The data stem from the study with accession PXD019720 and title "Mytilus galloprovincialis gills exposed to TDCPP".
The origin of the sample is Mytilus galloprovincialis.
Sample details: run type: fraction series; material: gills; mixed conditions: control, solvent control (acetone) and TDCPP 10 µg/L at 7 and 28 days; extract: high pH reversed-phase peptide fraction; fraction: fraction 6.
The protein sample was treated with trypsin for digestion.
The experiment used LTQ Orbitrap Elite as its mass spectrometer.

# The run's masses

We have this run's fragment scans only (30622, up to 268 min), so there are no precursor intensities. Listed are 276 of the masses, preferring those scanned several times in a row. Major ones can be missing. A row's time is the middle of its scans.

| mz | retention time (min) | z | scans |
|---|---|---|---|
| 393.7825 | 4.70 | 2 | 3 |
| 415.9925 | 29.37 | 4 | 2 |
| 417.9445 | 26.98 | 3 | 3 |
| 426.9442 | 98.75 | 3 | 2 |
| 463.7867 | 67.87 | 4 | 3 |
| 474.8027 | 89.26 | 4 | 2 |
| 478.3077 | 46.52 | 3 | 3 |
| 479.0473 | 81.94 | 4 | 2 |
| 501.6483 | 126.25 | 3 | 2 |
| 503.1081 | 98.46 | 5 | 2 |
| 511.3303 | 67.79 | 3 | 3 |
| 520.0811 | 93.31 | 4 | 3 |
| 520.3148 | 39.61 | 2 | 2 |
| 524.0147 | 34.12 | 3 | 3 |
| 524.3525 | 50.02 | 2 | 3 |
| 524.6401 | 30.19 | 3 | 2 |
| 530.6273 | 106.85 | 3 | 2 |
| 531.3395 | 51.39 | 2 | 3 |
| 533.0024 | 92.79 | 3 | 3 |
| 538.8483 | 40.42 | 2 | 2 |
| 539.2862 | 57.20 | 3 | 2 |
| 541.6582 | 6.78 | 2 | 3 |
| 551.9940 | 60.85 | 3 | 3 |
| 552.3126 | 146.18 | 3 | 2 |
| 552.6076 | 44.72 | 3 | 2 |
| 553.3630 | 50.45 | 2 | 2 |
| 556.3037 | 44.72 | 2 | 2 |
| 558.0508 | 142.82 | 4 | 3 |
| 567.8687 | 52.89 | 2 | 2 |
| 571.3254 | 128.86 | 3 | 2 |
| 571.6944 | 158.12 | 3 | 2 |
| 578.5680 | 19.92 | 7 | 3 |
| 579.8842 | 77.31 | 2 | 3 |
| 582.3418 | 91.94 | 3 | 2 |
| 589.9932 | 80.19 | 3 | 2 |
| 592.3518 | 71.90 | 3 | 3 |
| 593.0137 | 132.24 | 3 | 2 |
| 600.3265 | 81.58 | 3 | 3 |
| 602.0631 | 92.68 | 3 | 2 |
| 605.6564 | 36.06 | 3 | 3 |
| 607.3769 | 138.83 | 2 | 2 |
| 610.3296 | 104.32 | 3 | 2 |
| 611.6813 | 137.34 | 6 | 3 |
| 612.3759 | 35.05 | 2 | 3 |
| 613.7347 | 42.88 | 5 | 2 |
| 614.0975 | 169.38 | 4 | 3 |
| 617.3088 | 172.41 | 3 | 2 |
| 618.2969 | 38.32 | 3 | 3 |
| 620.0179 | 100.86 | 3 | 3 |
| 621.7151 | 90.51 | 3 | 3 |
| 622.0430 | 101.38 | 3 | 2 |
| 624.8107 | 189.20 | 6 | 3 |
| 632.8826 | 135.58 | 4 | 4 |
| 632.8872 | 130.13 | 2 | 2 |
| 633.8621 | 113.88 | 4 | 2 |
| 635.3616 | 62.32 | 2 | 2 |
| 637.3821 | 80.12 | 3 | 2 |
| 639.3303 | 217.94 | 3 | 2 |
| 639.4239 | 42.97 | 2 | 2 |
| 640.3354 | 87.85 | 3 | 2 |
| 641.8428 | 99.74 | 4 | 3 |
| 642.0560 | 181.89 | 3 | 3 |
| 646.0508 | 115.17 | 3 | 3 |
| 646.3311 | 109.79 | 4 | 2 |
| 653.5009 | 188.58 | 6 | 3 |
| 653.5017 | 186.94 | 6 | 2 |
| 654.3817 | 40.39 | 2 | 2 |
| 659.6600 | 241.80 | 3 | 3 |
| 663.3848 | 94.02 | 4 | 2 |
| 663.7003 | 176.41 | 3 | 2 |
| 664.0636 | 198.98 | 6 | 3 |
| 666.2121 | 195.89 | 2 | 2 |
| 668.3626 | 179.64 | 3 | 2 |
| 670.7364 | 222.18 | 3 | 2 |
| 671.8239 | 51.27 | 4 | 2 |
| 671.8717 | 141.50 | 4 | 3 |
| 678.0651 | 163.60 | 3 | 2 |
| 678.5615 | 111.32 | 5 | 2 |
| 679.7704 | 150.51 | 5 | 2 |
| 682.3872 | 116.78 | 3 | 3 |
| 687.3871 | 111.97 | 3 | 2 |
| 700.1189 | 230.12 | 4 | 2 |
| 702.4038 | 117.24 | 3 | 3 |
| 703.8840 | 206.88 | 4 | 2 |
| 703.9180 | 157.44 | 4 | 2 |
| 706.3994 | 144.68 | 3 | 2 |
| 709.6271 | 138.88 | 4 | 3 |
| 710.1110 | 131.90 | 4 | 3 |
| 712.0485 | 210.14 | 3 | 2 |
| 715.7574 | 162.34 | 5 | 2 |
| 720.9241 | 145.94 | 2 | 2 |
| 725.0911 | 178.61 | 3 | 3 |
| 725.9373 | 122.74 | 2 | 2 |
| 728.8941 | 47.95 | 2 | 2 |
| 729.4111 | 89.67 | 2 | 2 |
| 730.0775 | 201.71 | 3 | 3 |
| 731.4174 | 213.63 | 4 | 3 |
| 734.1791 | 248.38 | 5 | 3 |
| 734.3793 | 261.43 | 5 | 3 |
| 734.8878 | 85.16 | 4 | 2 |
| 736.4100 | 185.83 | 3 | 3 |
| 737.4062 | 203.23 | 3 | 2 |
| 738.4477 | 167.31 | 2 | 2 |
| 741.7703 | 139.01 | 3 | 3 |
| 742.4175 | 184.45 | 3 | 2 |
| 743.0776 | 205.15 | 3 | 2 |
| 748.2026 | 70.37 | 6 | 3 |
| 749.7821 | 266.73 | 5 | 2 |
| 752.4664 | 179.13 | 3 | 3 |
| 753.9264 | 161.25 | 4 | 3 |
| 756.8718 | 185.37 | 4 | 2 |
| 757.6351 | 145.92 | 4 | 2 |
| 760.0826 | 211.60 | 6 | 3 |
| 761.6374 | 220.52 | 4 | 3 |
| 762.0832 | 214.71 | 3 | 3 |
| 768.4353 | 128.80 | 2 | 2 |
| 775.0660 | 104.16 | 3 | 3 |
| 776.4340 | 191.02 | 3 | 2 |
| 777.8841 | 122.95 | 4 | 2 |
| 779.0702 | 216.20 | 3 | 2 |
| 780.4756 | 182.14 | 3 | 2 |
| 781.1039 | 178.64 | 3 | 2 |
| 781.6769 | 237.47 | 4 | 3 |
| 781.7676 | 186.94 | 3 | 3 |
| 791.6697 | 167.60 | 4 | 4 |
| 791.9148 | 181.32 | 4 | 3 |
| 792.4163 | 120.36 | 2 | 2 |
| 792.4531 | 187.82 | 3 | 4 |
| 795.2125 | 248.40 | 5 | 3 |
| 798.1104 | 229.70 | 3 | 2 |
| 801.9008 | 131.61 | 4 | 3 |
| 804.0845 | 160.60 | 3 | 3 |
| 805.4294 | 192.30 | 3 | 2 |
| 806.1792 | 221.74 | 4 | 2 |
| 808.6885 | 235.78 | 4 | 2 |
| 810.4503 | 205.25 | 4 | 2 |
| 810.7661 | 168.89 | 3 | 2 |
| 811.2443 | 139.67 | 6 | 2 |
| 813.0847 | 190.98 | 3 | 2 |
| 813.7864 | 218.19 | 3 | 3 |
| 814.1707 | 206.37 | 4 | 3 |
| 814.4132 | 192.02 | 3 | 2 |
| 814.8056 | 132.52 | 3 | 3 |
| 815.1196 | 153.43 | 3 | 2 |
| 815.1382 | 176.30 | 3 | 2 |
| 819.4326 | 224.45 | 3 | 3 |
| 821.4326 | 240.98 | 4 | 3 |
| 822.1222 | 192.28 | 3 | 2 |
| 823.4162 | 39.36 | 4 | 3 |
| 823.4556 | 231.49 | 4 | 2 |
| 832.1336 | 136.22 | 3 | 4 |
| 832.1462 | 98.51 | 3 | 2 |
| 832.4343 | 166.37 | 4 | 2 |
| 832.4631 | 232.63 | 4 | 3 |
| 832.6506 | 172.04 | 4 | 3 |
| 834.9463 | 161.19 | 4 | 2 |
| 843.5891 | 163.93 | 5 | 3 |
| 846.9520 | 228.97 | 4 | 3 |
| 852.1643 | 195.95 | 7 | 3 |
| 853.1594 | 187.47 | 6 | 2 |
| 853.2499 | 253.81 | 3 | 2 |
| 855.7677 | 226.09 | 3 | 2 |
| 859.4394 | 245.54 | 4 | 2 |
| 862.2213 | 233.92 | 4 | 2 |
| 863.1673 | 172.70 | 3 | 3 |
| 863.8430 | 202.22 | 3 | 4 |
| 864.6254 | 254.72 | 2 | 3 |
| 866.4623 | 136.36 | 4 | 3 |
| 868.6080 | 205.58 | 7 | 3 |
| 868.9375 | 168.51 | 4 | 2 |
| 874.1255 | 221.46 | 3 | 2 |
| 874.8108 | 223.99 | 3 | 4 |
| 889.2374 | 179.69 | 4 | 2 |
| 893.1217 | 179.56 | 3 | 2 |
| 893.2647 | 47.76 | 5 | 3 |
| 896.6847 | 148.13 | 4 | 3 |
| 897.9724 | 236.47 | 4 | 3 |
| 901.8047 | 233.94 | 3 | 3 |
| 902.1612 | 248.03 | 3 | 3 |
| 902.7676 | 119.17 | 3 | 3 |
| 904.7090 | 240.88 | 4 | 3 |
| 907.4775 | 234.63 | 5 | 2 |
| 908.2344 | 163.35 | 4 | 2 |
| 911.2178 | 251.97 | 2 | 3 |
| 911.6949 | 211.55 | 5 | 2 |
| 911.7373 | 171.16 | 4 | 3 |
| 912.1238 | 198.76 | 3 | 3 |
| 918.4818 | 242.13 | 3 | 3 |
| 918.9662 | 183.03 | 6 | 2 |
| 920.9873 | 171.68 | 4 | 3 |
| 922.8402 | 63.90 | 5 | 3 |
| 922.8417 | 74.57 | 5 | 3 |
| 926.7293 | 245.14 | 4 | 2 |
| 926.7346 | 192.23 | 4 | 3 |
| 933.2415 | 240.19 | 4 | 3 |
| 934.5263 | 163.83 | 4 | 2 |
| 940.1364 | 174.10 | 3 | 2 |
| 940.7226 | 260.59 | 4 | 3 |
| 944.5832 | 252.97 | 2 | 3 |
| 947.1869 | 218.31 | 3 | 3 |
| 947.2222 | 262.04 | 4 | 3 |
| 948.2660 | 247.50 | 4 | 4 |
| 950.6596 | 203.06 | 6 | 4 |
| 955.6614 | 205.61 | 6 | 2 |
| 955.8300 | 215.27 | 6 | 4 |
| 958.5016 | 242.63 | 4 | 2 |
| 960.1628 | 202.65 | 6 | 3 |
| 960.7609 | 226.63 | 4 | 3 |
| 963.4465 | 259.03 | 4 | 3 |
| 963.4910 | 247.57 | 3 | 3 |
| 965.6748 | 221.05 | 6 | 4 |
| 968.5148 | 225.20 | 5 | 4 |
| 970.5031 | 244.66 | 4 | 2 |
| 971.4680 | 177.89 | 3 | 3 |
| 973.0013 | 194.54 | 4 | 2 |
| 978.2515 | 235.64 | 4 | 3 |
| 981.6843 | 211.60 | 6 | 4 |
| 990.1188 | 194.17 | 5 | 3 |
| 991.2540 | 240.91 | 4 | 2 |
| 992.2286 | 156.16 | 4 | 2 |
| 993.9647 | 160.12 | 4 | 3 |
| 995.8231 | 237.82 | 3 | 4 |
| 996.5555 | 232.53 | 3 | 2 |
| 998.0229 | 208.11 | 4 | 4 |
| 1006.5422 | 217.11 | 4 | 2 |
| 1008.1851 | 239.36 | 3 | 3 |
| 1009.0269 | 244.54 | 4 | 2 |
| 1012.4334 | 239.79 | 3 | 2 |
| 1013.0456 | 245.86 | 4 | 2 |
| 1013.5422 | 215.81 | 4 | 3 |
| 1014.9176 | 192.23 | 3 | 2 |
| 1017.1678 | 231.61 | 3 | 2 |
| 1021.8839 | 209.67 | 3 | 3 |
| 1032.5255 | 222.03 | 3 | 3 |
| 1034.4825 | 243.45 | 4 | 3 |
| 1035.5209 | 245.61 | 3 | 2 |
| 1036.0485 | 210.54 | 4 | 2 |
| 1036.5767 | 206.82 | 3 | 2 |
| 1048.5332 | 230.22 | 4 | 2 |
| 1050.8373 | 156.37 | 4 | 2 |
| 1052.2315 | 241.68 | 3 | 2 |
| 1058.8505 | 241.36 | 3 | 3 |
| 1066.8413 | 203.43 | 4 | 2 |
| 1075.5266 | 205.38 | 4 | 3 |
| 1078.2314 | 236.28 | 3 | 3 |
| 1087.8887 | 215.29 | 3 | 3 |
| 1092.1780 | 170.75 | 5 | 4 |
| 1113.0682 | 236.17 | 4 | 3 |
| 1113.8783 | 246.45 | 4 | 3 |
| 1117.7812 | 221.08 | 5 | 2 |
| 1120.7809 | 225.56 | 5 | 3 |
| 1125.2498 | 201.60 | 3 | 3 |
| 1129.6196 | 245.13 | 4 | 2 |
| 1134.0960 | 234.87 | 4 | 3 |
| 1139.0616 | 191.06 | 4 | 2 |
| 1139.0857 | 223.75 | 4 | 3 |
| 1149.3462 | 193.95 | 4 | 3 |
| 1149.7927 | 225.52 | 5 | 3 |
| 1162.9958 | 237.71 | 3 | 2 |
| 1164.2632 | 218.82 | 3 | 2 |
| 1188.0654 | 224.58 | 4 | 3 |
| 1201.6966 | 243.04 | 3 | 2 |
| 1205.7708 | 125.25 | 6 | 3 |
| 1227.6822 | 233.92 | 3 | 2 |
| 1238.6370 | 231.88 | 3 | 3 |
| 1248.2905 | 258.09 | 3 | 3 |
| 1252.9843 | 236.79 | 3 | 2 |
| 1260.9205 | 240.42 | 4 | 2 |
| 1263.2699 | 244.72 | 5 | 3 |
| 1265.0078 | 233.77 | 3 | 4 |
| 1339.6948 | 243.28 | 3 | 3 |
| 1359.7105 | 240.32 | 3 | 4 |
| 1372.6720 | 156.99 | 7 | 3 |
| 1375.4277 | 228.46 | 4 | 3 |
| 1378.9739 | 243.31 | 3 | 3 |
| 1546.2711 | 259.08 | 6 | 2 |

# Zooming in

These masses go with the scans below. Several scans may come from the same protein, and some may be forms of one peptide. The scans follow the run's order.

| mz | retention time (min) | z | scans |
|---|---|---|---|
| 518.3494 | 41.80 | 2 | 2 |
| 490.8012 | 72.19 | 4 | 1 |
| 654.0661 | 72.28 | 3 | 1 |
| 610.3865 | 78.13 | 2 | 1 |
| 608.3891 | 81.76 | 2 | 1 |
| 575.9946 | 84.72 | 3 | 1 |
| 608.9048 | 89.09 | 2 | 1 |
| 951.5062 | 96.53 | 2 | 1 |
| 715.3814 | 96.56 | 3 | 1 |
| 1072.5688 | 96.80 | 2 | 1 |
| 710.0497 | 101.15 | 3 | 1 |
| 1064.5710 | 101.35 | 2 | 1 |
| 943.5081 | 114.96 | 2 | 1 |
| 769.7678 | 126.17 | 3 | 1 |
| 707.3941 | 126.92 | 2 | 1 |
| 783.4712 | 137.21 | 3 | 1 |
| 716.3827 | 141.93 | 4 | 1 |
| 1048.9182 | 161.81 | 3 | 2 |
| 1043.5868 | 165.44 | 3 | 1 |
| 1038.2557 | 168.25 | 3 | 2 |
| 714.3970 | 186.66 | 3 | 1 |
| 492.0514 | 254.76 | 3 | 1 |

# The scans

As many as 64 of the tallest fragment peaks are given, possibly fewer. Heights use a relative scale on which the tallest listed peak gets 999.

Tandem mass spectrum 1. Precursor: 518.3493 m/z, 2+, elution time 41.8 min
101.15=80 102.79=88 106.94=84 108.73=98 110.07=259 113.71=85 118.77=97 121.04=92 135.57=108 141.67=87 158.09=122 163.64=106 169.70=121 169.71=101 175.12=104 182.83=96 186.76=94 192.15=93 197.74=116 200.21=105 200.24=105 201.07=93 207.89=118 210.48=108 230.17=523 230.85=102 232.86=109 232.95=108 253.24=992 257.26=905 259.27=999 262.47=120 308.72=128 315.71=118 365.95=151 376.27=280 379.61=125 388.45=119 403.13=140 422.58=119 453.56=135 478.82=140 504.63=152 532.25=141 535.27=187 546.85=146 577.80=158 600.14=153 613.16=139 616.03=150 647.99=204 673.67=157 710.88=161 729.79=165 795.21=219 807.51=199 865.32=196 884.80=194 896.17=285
Peaks accounted for: none
Top candidate: no reliable match

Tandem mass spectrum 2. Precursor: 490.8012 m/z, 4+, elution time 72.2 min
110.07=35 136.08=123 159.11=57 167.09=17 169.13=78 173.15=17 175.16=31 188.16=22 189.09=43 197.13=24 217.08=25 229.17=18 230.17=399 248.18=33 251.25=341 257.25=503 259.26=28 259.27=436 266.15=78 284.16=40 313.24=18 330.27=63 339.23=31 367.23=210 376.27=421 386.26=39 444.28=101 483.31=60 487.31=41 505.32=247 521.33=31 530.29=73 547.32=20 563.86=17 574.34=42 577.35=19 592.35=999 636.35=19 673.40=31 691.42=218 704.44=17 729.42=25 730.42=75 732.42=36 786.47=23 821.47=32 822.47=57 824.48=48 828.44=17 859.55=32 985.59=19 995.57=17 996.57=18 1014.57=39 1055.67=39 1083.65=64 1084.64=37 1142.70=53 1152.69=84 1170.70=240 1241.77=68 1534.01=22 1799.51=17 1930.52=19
Peaks accounted for: 110.07 -> immonium H; 136.08 -> immonium Y; 169.13 -> internal PV-28; 189.09 -> internal SE-28; 197.13 -> internal PV; 217.08 -> internal SE; 230.17 -> whole tag; 266.15 -> internal PVS-18; 284.16 -> internal PVS; 339.23 -> a1; 367.23 -> b1; 376.27 -> y1; 444.28 -> b3^2+; 487.31 -> y2-18; 505.32 -> y2; 521.33 -> internal YK[TMT6plex]; 530.29 -> b2; 574.34 -> y3-18; 592.35 -> y3; 673.40 -> y4-18; 691.42 -> y4; 859.55 -> a3; 1142.70 -> a6; 1152.69 -> b6-18; 1170.70 -> b6
Top candidate: [TMT6plex]-HYK[TMT6plex]PVSVVSEK[TMT6plex]
Probability correct: 0.99
Runners-up: none

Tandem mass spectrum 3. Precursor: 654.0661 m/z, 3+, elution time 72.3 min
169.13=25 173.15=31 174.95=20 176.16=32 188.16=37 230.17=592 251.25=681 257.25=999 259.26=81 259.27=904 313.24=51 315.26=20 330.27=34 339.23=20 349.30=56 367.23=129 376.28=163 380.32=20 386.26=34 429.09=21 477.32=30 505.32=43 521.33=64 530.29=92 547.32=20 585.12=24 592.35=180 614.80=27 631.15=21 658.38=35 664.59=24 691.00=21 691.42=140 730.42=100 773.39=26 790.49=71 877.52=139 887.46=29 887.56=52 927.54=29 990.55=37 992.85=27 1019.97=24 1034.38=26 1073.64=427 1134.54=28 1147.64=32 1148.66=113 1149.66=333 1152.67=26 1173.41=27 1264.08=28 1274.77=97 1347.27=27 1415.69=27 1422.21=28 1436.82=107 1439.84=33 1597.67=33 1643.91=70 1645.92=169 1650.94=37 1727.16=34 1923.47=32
Same neutral mass as scan 2, at another charge and at about the same time. Recurring here: that scan's b1, b2, y1, y2, y3 and y4.
Peaks accounted for: 230.17 -> whole tag; 339.23 -> a1; 367.23 -> b1; 376.28 -> y1; 505.32 -> y2; 530.29 -> b2; 592.35 -> y3; 691.42 -> y4; 790.49 -> y5; 877.52 -> y6; 887.56 -> b3; 1073.64 -> y8
Top candidate: [TMT6plex]-HYK[TMT6plex]PVSVVSEK[TMT6plex]
Probability correct: 0.99
Runners-up: none

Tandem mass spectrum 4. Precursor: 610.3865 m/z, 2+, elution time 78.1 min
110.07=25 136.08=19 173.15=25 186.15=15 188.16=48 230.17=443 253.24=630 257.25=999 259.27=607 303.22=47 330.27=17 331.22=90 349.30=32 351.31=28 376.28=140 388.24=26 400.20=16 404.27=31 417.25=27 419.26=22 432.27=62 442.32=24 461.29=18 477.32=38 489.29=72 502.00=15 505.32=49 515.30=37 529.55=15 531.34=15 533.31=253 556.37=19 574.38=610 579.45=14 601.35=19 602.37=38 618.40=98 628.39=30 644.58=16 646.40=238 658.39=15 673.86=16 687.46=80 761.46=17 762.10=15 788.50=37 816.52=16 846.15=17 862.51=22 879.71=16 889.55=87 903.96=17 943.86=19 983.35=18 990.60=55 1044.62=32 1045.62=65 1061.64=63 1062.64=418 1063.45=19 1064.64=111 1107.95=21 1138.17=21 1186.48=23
Peaks accounted for: 230.17 -> whole tag; 303.22 -> a1; 331.22 -> b1; 376.28 -> y1; 404.27 -> a2; 432.27 -> b2; 477.32 -> y2; 505.32 -> a3; 515.30 -> b3-18; 533.31 -> b3; 556.37 -> y3-18; 574.38 -> y3; 618.40 -> a4; 628.39 -> b4-18; 646.40 -> b4; 687.46 -> y4; 788.50 -> y5; 889.55 -> y6
Top candidate: [TMT6plex]-TTTLPTK[TMT6plex]
Probability correct: 0.98
Runners-up: none

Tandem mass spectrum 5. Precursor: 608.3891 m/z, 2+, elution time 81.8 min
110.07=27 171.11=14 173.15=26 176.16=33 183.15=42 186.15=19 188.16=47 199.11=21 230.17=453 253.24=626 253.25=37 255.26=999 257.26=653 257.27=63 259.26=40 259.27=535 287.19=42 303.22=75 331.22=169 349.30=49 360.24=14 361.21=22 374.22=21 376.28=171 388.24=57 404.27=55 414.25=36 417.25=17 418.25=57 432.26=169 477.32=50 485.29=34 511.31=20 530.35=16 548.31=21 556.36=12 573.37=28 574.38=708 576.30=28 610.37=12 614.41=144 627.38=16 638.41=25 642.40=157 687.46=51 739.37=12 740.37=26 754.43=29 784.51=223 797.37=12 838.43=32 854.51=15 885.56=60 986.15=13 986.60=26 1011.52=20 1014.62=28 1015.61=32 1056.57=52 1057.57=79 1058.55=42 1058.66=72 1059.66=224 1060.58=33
Peaks accounted for: 230.17 -> whole tag; 303.22 -> a1; 331.22 -> b1; 376.28 -> y1; 404.27 -> a2; 414.25 -> b2-18; 432.26 -> b2; 477.32 -> y2; 511.31 -> b3-18; 556.36 -> y3-18; 574.38 -> y3; 614.41 -> a4; 642.40 -> b4; 687.46 -> y4; 784.51 -> y5; 885.56 -> y6
Top candidate: [TMT6plex]-TTPLPTK[TMT6plex]
Probability correct: 0.50
Runners-up: [TMT6plex]-TTPIPTK[TMT6plex], probability 0.50

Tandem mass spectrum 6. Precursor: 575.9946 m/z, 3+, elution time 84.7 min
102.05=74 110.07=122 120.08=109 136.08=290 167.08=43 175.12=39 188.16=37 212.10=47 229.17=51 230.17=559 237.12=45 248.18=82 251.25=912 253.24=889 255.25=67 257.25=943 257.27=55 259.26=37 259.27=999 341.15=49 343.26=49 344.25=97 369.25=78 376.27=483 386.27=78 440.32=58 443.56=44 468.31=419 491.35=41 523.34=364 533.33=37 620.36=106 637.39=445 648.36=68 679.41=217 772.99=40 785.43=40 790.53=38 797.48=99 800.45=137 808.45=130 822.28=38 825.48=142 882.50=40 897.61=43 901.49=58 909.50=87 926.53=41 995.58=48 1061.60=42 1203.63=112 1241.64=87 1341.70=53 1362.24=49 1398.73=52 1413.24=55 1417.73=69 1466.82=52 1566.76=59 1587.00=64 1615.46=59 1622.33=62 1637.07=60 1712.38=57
Peaks accounted for: 102.05 -> immonium E; 120.08 -> immonium F; 136.08 -> immonium Y; 230.17 -> whole tag; 341.15 -> internal PNE; 376.27 -> y1; 386.27 -> b1; 468.31 -> b2-17; 523.34 -> y2; 620.36 -> y3-17; 637.39 -> y3; 679.41 -> b4-17; 797.48 -> a5; 800.45 -> y4; 808.45 -> b5-17; 825.48 -> b5; 901.49 -> y5; 909.50 -> b6-17; 926.53 -> b6; 1203.63 -> b8; 1241.64 -> y8
Top candidate: [TMT6plex]-RVPNETYNFK[TMT6plex]
Probability correct: 0.99
Runners-up: none

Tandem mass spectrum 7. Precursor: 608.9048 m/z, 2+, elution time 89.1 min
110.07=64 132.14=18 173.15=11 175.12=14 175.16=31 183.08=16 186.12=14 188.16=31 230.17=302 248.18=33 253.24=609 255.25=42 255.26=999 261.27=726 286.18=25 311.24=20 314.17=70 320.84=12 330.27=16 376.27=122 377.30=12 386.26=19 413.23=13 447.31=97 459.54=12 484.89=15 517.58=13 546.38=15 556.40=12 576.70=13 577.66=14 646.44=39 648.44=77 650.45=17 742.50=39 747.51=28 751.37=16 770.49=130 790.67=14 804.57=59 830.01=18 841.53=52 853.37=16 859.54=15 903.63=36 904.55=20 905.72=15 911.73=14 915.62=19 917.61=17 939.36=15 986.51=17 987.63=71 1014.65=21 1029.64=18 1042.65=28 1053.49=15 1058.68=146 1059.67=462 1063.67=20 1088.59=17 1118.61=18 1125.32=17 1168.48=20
Peaks accounted for: 183.08 -> b2-18; 230.17 -> whole tag; 286.18 -> a3; 314.17 -> b3; 376.27 -> y1; 413.23 -> b4; 447.31 -> y2; 742.50 -> a5; 770.49 -> b5; 804.57 -> y3; 841.53 -> b6; 903.63 -> y4
Top candidate: [Acetyl]-TGLVK[TMT6plex]AK[TMT6plex]
Probability correct: 0.55
Runners-up: none

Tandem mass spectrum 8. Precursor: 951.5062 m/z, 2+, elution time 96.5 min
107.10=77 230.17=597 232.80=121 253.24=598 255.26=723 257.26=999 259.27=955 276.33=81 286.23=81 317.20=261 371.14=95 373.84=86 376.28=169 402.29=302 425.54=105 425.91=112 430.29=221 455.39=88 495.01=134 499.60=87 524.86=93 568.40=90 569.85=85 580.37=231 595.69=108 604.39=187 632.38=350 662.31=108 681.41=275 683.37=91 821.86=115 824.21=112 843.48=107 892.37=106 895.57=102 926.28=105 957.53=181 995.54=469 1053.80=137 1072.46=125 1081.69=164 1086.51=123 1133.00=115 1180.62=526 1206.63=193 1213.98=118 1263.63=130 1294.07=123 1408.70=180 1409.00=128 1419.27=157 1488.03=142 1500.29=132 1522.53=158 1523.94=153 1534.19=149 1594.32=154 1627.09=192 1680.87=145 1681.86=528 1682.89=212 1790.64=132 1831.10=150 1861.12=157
Peaks accounted for: 230.17 -> whole tag; 317.20 -> b1; 376.28 -> y1; 402.29 -> a2; 430.29 -> b2; 580.37 -> y3; 604.39 -> a4; 632.38 -> b4; 681.41 -> y4; 843.48 -> b6-64; 957.53 -> b8-64; 995.54 -> y8; 1206.63 -> y10-64
Top candidate: [TMT6plex]-SITTM[Oxidation]QGGAETGFK[TMT6plex]
Probability correct: 0.99
Runners-up: none

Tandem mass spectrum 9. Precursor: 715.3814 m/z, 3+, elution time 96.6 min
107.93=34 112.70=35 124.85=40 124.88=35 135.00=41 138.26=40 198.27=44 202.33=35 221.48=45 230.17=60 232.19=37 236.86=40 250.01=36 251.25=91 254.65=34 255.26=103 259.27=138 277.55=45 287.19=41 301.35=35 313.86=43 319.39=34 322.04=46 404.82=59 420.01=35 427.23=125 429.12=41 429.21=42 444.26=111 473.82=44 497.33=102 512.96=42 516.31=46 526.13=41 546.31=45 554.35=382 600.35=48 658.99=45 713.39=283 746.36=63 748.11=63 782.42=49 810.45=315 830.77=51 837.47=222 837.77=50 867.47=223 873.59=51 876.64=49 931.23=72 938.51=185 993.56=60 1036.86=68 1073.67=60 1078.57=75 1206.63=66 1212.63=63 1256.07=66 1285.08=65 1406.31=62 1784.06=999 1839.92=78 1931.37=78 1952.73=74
Peaks accounted for: 230.17 -> whole tag; 287.19 -> b1; 427.23 -> y4-17; 444.26 -> y4; 497.33 -> b3; 554.35 -> b4; 600.35 -> y6; 713.39 -> y7; 810.45 -> y8; 837.47 -> b7; 867.47 -> y9; 938.51 -> y10; 1078.57 -> b10; 1206.63 -> b11; 1839.92 -> y20-18
Top candidate: [TMT6plex]-GPLGP[Oxidation]P[Oxidation]GPSGQAGPP[Oxidation]GVP[Oxidation]GVR
Probability correct: 0.70
Runners-up: none

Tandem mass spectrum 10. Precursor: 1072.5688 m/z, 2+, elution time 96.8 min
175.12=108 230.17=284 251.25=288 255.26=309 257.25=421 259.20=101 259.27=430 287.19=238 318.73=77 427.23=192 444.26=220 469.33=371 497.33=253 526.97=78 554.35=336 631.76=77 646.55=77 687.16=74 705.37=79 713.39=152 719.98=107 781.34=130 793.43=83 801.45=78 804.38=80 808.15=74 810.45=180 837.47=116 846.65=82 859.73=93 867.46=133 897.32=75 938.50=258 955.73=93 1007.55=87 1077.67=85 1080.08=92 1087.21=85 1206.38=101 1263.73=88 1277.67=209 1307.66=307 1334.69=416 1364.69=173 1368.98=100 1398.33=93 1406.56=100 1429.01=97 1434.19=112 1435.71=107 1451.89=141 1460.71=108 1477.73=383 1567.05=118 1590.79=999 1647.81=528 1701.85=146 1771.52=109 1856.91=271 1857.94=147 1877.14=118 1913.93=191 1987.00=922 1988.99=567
Peaks accounted for: 175.12 -> y1; 230.17 -> whole tag; 259.20 -> a1; 287.19 -> b1; 427.23 -> y4-17; 444.26 -> y4; 469.33 -> a3; 497.33 -> b3; 554.35 -> b4; 713.39 -> y7; 793.43 -> y8-17; 810.45 -> y8; 837.47 -> b7; 867.46 -> y9; 938.50 -> y10; 1277.67 -> b12; 1307.66 -> y14; 1334.69 -> b13; 1364.69 -> y15; 1460.71 -> y16-17; 1477.73 -> y16; 1590.79 -> y17; 1647.81 -> y18; 1857.94 -> y20
Top candidate: [TMT6plex]-GPLGP[Oxidation]P[Oxidation]GPSGQAGPP[Oxidation]GVP[Oxidation]GVR
Probability correct: 0.75
Runners-up: none

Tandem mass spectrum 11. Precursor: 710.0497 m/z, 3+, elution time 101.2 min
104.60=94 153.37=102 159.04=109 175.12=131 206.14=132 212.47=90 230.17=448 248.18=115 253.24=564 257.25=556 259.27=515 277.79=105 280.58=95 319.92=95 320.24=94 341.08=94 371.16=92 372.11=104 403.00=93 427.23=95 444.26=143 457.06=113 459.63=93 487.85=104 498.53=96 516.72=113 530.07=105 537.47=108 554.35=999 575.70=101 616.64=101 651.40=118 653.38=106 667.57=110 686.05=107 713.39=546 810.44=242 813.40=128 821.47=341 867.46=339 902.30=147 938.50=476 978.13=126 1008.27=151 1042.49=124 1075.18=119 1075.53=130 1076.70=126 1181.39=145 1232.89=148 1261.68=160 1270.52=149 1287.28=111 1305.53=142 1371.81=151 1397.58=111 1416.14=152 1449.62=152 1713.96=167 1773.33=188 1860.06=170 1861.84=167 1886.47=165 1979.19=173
Peaks accounted for: 175.12 -> y1; 230.17 -> whole tag; 427.23 -> y4-17; 444.26 -> y4; 554.35 -> b4; 651.40 -> b5; 713.39 -> y7; 810.44 -> y8; 821.47 -> b7; 867.46 -> y9; 938.50 -> y10; 1261.68 -> b12
Top candidate: [TMT6plex]-GPLGPP[Oxidation]GPSGQAGPP[Oxidation]GVP[Oxidation]GVR
Probability correct: 0.40
Runners-up: none

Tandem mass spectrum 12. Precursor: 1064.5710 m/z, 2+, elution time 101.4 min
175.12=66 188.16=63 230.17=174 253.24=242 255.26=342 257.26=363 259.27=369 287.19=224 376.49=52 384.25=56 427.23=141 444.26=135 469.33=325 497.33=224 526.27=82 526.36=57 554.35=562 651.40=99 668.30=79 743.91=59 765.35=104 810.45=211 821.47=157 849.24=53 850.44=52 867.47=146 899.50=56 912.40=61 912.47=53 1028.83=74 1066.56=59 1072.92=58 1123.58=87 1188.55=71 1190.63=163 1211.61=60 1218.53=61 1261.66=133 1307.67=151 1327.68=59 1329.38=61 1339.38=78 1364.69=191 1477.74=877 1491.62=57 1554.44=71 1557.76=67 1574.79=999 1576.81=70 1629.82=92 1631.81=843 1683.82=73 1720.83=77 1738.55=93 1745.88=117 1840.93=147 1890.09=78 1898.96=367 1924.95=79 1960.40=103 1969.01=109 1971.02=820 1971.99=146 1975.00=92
Peaks accounted for: 175.12 -> y1; 230.17 -> whole tag; 287.19 -> b1; 384.25 -> b2; 427.23 -> y4-17; 444.26 -> y4; 469.33 -> a3; 497.33 -> b3; 526.36 -> a4; 554.35 -> b4; 651.40 -> b5; 810.45 -> y8; 821.47 -> b7; 850.44 -> y9-17; 867.47 -> y9; 912.47 -> y20-18^2+; 1066.56 -> y11; 1123.58 -> y12; 1190.63 -> b11; 1261.66 -> b12; 1307.67 -> y14; 1364.69 -> y15; 1477.74 -> y16; 1557.76 -> y17-17; 1574.79 -> y17; 1631.81 -> y18
Top candidate: [TMT6plex]-GPLGPP[Oxidation]GPSGQAGPP[Oxidation]GVP[Oxidation]GVR
Probability correct: 0.70
Runners-up: none

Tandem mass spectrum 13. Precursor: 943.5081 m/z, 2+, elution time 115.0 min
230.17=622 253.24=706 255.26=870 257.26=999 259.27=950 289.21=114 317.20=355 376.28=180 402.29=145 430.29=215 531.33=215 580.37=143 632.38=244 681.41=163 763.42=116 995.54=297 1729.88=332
Relative to scan 8, this peptide measures about 16.00 Da lighter. Shared peaks include that scan's b1, b2, b4, y1, y3, y4 and y8.
Peaks accounted for: 230.17 -> whole tag; 289.21 -> a1; 317.20 -> b1; 376.28 -> y1; 402.29 -> a2; 430.29 -> b2; 531.33 -> b3; 580.37 -> y3; 632.38 -> b4; 681.41 -> y4; 763.42 -> b5; 995.54 -> y8
Top candidate: [TMT6plex]-SITTMQGGAETGFK[TMT6plex]
Probability correct: 0.99
Runners-up: none

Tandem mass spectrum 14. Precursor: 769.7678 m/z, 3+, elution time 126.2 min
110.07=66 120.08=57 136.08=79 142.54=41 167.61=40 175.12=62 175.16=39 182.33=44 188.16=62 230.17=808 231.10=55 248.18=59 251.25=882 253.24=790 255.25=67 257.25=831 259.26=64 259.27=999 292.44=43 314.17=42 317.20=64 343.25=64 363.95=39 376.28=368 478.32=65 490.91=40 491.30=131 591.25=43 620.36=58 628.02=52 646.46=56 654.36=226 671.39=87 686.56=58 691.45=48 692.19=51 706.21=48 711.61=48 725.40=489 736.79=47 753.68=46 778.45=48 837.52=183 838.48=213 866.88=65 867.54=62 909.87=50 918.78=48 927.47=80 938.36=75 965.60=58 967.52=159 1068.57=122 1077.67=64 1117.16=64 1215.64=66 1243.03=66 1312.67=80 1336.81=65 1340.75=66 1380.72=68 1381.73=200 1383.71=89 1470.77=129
Peaks accounted for: 120.08 -> immonium F; 136.08 -> immonium Y; 230.17 -> whole tag; 317.20 -> b1; 376.28 -> y1; 491.30 -> y2; 620.36 -> b7^2+; 646.46 -> a2; 654.36 -> y3; 725.40 -> y4; 837.52 -> b3; 838.48 -> y5; 967.52 -> y6; 1068.57 -> y7; 1215.64 -> y8; 1340.75 -> b8; 1470.77 -> y11
Top candidate: [TMT6plex]-SK[TMT6plex]YPGTFTEIAYDK[TMT6plex]
Probability correct: 0.99
Runners-up: none

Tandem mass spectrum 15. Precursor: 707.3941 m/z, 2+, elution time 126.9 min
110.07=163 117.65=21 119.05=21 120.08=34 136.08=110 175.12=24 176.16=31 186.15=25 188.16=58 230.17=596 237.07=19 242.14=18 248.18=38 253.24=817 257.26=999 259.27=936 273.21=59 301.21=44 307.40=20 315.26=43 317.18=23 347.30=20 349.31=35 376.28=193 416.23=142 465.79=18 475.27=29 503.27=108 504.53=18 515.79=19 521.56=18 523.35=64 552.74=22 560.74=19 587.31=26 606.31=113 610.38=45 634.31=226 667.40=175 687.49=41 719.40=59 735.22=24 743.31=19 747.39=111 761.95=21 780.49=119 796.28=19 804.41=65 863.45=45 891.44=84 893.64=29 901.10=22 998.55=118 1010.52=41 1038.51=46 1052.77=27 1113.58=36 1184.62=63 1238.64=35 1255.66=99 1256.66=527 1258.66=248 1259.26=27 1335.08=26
Peaks accounted for: 120.08 -> immonium F; 230.17 -> whole tag; 273.21 -> a1; 301.21 -> b1; 376.28 -> y1; 416.23 -> b2; 475.27 -> a3; 503.27 -> b3; 523.35 -> y2; 606.31 -> a4; 610.38 -> y3; 634.31 -> b4; 667.40 -> y4; 719.40 -> a5; 747.39 -> b5; 780.49 -> y5; 804.41 -> b6; 863.45 -> a7; 891.44 -> b7; 998.55 -> y7; 1010.52 -> a8; 1038.51 -> b8; 1113.58 -> y8
Top candidate: [TMT6plex]-ADSMIGSFK[TMT6plex]
Probability correct: 0.99
Runners-up: none

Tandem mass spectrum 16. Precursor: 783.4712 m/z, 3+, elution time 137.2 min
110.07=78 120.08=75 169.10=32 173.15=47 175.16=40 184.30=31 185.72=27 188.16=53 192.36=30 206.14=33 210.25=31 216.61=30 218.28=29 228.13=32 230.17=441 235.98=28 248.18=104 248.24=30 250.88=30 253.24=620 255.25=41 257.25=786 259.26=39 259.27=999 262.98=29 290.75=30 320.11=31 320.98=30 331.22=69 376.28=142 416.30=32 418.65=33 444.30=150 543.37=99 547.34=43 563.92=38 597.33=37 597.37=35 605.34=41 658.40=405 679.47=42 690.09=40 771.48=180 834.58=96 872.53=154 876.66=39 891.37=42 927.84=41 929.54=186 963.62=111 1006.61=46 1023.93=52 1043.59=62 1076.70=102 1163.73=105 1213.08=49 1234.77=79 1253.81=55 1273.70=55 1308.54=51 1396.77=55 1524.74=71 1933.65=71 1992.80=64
Peaks accounted for: 230.17 -> whole tag; 331.22 -> b1; 376.28 -> y1; 416.30 -> a2; 444.30 -> b2; 543.37 -> b3; 658.40 -> b4; 771.48 -> b5; 834.58 -> y3; 872.53 -> b6; 929.54 -> b7; 963.62 -> y4; 1043.59 -> b8; 1076.70 -> y5; 1163.73 -> y6; 1234.77 -> y7
Top candidate: [TMT6plex]-TLVDLTGNAASIETK[TMT6plex]K[TMT6plex]
Probability correct: 0.99
Runners-up: none

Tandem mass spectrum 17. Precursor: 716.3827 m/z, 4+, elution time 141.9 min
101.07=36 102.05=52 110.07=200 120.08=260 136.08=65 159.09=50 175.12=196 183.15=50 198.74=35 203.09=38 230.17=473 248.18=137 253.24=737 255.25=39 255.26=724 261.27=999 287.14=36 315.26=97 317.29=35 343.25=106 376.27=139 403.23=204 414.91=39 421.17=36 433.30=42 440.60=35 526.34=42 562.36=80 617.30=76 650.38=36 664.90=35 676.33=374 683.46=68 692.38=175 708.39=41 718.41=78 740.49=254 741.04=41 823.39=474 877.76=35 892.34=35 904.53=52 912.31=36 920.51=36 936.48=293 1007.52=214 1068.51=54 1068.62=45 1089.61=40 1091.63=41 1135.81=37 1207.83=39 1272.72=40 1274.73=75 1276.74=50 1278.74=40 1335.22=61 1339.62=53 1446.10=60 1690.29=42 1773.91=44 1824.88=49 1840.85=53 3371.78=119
Peaks accounted for: 102.05 -> immonium E; 120.08 -> immonium F; 136.08 -> immonium Y; 159.09 -> immonium W; 175.12 -> y1; 230.17 -> whole tag; 287.14 -> y2-17; 403.23 -> y3; 421.17 -> internal FGTD; 676.33 -> y6; 823.39 -> y7; 936.48 -> y8; 1007.52 -> y9; 1339.62 -> y12
Top candidate: [TMT6plex]-K[TMT6plex]YDWK[TMT6plex]DSNMALFGTDVER
Probability correct: 0.90
Runners-up: none

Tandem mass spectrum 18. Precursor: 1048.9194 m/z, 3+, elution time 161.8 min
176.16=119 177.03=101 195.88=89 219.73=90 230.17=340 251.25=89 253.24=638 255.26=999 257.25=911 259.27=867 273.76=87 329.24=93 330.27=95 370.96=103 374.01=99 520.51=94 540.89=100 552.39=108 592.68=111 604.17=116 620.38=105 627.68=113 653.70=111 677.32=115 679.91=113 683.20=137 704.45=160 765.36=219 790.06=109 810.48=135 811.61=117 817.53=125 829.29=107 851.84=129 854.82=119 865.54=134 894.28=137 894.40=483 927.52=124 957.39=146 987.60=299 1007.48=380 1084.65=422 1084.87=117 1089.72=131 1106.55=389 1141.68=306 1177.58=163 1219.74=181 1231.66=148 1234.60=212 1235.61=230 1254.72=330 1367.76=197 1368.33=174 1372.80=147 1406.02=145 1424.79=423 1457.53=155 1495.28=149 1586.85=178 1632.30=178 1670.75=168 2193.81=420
Peaks accounted for: none
Top candidate: no confident match

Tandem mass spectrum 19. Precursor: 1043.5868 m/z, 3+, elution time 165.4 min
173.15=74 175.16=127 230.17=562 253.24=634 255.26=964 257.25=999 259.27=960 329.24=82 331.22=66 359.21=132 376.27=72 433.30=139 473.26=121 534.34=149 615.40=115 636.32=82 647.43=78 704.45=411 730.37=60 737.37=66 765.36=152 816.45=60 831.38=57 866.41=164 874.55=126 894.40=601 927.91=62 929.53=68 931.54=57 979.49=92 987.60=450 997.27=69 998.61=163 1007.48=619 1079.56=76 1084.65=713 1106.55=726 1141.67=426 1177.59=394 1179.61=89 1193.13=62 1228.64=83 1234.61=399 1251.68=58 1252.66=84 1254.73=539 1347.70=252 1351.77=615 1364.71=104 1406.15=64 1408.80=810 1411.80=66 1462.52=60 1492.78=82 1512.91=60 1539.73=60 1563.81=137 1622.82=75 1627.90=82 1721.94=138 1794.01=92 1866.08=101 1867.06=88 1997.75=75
Peaks accounted for: 230.17 -> whole tag; 331.22 -> a1; 359.21 -> b1; 376.27 -> y1; 433.30 -> y2; 473.26 -> b2; 534.34 -> y3; 636.32 -> b3; 647.43 -> y4; 704.45 -> y5; 737.37 -> a4; 765.36 -> b4; 866.41 -> a5; 874.55 -> y7; 894.40 -> b5; 979.49 -> a6; 987.60 -> y8; 1007.48 -> b6; 1084.65 -> y9; 1106.55 -> b7; 1141.67 -> y10; 1177.59 -> b8; 1234.61 -> b9; 1254.73 -> y11; 1347.70 -> b10
Top candidate: [TMT6plex]-ENYEELVAGLK[TMT6plex]GP[Oxidation]P[Oxidation]GPP[Oxidation]GIGLTGK[TMT6plex]
Probability correct: 0.55
Runners-up: none

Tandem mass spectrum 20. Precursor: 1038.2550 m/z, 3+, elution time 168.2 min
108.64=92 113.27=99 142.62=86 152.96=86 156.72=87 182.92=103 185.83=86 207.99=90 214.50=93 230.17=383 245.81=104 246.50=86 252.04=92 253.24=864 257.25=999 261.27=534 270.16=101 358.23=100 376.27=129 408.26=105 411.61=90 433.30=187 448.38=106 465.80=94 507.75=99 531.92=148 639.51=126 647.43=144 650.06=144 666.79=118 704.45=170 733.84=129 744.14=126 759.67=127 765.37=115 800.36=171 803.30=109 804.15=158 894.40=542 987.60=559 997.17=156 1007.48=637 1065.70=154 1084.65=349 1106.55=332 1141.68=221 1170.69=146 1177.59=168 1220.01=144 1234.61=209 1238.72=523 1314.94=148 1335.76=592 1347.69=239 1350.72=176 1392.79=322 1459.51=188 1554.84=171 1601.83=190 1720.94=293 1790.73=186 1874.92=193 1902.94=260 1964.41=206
Peaks accounted for: 230.17 -> whole tag; 376.27 -> y1; 433.30 -> y2; 647.43 -> y4; 704.45 -> y5; 765.37 -> b4; 894.40 -> b5; 987.60 -> y8; 1007.48 -> b6; 1084.65 -> y9; 1106.55 -> b7; 1141.68 -> y10; 1177.59 -> b8; 1234.61 -> b9; 1238.72 -> y11; 1347.69 -> b10
Top candidate: [TMT6plex]-ENYEELVAGLK[TMT6plex]GP[Oxidation]PGPP[Oxidation]GIGLTGK[TMT6plex]
Probability correct: 0.25
Runners-up: [TMT6plex]-ENYEELVAGLK[TMT6plex]GPP[Oxidation]GPP[Oxidation]GIGLTGK[TMT6plex], probability 0.25

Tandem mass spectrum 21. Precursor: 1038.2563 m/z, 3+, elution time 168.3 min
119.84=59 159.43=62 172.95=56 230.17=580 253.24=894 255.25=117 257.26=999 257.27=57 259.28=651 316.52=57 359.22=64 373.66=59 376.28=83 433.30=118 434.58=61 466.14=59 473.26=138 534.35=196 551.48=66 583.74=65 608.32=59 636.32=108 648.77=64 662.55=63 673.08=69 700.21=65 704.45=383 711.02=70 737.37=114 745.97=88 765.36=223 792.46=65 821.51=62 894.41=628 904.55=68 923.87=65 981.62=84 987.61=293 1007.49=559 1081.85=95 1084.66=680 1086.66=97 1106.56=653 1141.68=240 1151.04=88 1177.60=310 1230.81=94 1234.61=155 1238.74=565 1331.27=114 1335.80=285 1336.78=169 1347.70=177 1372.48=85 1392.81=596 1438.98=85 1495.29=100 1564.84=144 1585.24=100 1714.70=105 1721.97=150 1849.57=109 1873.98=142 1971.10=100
Peaks accounted for: 230.17 -> whole tag; 359.22 -> b1; 376.28 -> y1; 433.30 -> y2; 473.26 -> b2; 534.35 -> y3; 608.32 -> a3; 636.32 -> b3; 704.45 -> y5; 737.37 -> a4; 765.36 -> b4; 894.41 -> b5; 987.61 -> y8; 1007.49 -> b6; 1084.66 -> y9; 1106.56 -> b7; 1141.68 -> y10; 1177.60 -> b8; 1234.61 -> b9; 1238.74 -> y11; 1347.70 -> b10
Top candidate: [TMT6plex]-ENYEELVAGLK[TMT6plex]GP[Oxidation]PGPP[Oxidation]GIGLTGK[TMT6plex]
Probability correct: 0.40
Runners-up: [TMT6plex]-ENYEELVAGLK[TMT6plex]GPP[Oxidation]GPP[Oxidation]GIGLTGK[TMT6plex], probability 0.20

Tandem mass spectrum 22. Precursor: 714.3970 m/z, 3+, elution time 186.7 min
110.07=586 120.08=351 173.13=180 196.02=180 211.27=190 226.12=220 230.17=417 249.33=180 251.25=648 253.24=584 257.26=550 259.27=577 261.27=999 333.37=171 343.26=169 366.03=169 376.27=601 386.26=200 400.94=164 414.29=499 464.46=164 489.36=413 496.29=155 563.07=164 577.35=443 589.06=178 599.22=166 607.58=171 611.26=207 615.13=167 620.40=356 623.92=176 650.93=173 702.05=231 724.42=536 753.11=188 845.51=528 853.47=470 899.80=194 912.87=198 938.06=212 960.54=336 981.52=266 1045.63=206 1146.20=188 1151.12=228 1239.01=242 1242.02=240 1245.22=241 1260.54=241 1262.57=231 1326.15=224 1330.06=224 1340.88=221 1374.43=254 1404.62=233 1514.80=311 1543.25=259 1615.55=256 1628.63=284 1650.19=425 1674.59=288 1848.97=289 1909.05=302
Peaks accounted for: 120.08 -> immonium F; 230.17 -> whole tag; 343.26 -> b1; 376.27 -> y1; 414.29 -> b2; 489.36 -> y2; 577.35 -> b3; 620.40 -> y3; 724.42 -> b4; 845.51 -> y5; 853.47 -> b5; 960.54 -> y6; 981.52 -> b6
Top candidate: [TMT6plex]-IAYFEQSIDPQMLK[TMT6plex]
Probability correct: 0.99
Runners-up: none

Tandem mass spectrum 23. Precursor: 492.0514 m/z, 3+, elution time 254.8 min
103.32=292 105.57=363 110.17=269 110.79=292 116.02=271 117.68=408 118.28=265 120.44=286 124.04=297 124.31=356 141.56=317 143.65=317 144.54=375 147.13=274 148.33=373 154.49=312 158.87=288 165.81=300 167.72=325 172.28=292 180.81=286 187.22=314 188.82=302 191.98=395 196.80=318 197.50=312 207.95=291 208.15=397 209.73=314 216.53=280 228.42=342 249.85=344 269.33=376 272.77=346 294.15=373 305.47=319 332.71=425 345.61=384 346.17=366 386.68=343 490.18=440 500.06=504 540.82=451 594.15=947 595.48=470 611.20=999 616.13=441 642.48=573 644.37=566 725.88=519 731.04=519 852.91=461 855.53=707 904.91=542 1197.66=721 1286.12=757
Peaks accounted for: none
Top candidate: unidentified

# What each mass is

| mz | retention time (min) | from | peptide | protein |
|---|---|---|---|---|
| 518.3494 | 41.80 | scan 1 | unknown | - |
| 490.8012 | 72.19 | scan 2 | [TMT6plex]-HYK[TMT6plex]PVSVVSEK[TMT6plex] | Actin-modulator (A0A8B6HGI4) |
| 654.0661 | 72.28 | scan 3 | [TMT6plex]-HYK[TMT6plex]PVSVVSEK[TMT6plex] | Actin-modulator (A0A8B6HGI4) |
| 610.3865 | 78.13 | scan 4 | [TMT6plex]-TTTLPTK[TMT6plex] | EF-hand domain-containing protein (A0A8B6EQ50) |
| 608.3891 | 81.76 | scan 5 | [TMT6plex]-TTPLPTK[TMT6plex] (I or L uncertain) | EF-hand domain-containing protein (A0A8B6EQ50) |
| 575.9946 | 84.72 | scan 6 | [TMT6plex]-RVPNETYNFK[TMT6plex] | Domain of unknown function with conserved HDNR motif domain-containing protein (A0A8B6DWI9) |
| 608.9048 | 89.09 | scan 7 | [Acetyl]-TGLVK[TMT6plex]AK[TMT6plex] (uncertain) | Actin-modulator (A0A8B6HGI4), if the peptide is right |
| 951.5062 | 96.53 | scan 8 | [TMT6plex]-SITTM[Oxidation]QGGAETGFK[TMT6plex] | Actin-modulator (A0A8B6HGI4) |
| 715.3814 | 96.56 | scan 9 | [TMT6plex]-GPLGP[Oxidation]P[Oxidation]GPSGQAGPP[Oxidation]GVP[Oxidation]GVR (uncertain) | Collagen, type IX, alpha (A0A8B6GDL1), if the peptide is right |
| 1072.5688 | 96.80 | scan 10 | [TMT6plex]-GPLGP[Oxidation]P[Oxidation]GPSGQAGPP[Oxidation]GVP[Oxidation]GVR (uncertain) | Collagen, type IX, alpha (A0A8B6GDL1), if the peptide is right |
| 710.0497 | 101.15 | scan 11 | [TMT6plex]-GPLGPP[Oxidation]GPSGQAGPP[Oxidation]GVP[Oxidation]GVR (only a guess) | Collagen, type IX, alpha (A0A8B6GDL1), if the peptide is right |
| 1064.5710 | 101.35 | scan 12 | [TMT6plex]-GPLGPP[Oxidation]GPSGQAGPP[Oxidation]GVP[Oxidation]GVR (uncertain) | Collagen, type IX, alpha (A0A8B6GDL1), if the peptide is right |
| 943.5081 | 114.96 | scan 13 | [TMT6plex]-SITTMQGGAETGFK[TMT6plex] | Actin-modulator (A0A8B6HGI4) |
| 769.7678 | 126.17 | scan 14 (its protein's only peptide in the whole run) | [TMT6plex]-SK[TMT6plex]YPGTFTEIAYDK[TMT6plex] | Uncharacterized protein (A0A8B6DYA7) (rests on one peptide) |
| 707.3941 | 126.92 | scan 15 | [TMT6plex]-ADSMIGSFK[TMT6plex] | C2 domain-containing protein (A0A8B6DMF0) |
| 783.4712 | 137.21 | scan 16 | [TMT6plex]-TLVDLTGNAASIETK[TMT6plex]K[TMT6plex] | RRM domain-containing protein (A0A8B6E7S3) |
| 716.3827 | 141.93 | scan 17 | [TMT6plex]-K[TMT6plex]YDWK[TMT6plex]DSNMALFGTDVER | Actin-modulator (A0A8B6HGI4) |
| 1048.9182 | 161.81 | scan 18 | unknown | - |
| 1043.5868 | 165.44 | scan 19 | [TMT6plex]-ENYEELVAGLK[TMT6plex]GP[Oxidation]P[Oxidation]GPP[Oxidation]GIGLTGK[TMT6plex] (uncertain) | Collagen, type IX, alpha (A0A8B6GDL1), if the peptide is right |
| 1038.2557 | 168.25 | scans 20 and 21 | [TMT6plex]-ENYEELVAGLK[TMT6plex]GP[Oxidation]PGPP[Oxidation]GIGLTGK[TMT6plex] (only a guess) | Collagen, type IX, alpha (A0A8B6GDL1), if the peptide is right |
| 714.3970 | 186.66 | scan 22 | [TMT6plex]-IAYFEQSIDPQMLK[TMT6plex] | Major vault protein (A0A8B6H5L2) |
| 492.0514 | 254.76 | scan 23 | unknown | - |

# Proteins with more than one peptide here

- Scans 2, 3, 8, 13 and 17: 3 peptides of Actin-modulator (MGAL_10B082711, A0A8B6HGI4). These scans cover residues 9-26, 145-158 and 345-355 of its 367 residues. Scan 7 may belong here too.
- Scans 4 and 5: 2 peptides of EF-hand domain-containing protein (MGAL_10B052765, A0A8B6EQ50). These scans cover residues 45-51 and 122-128 of its 359 residues.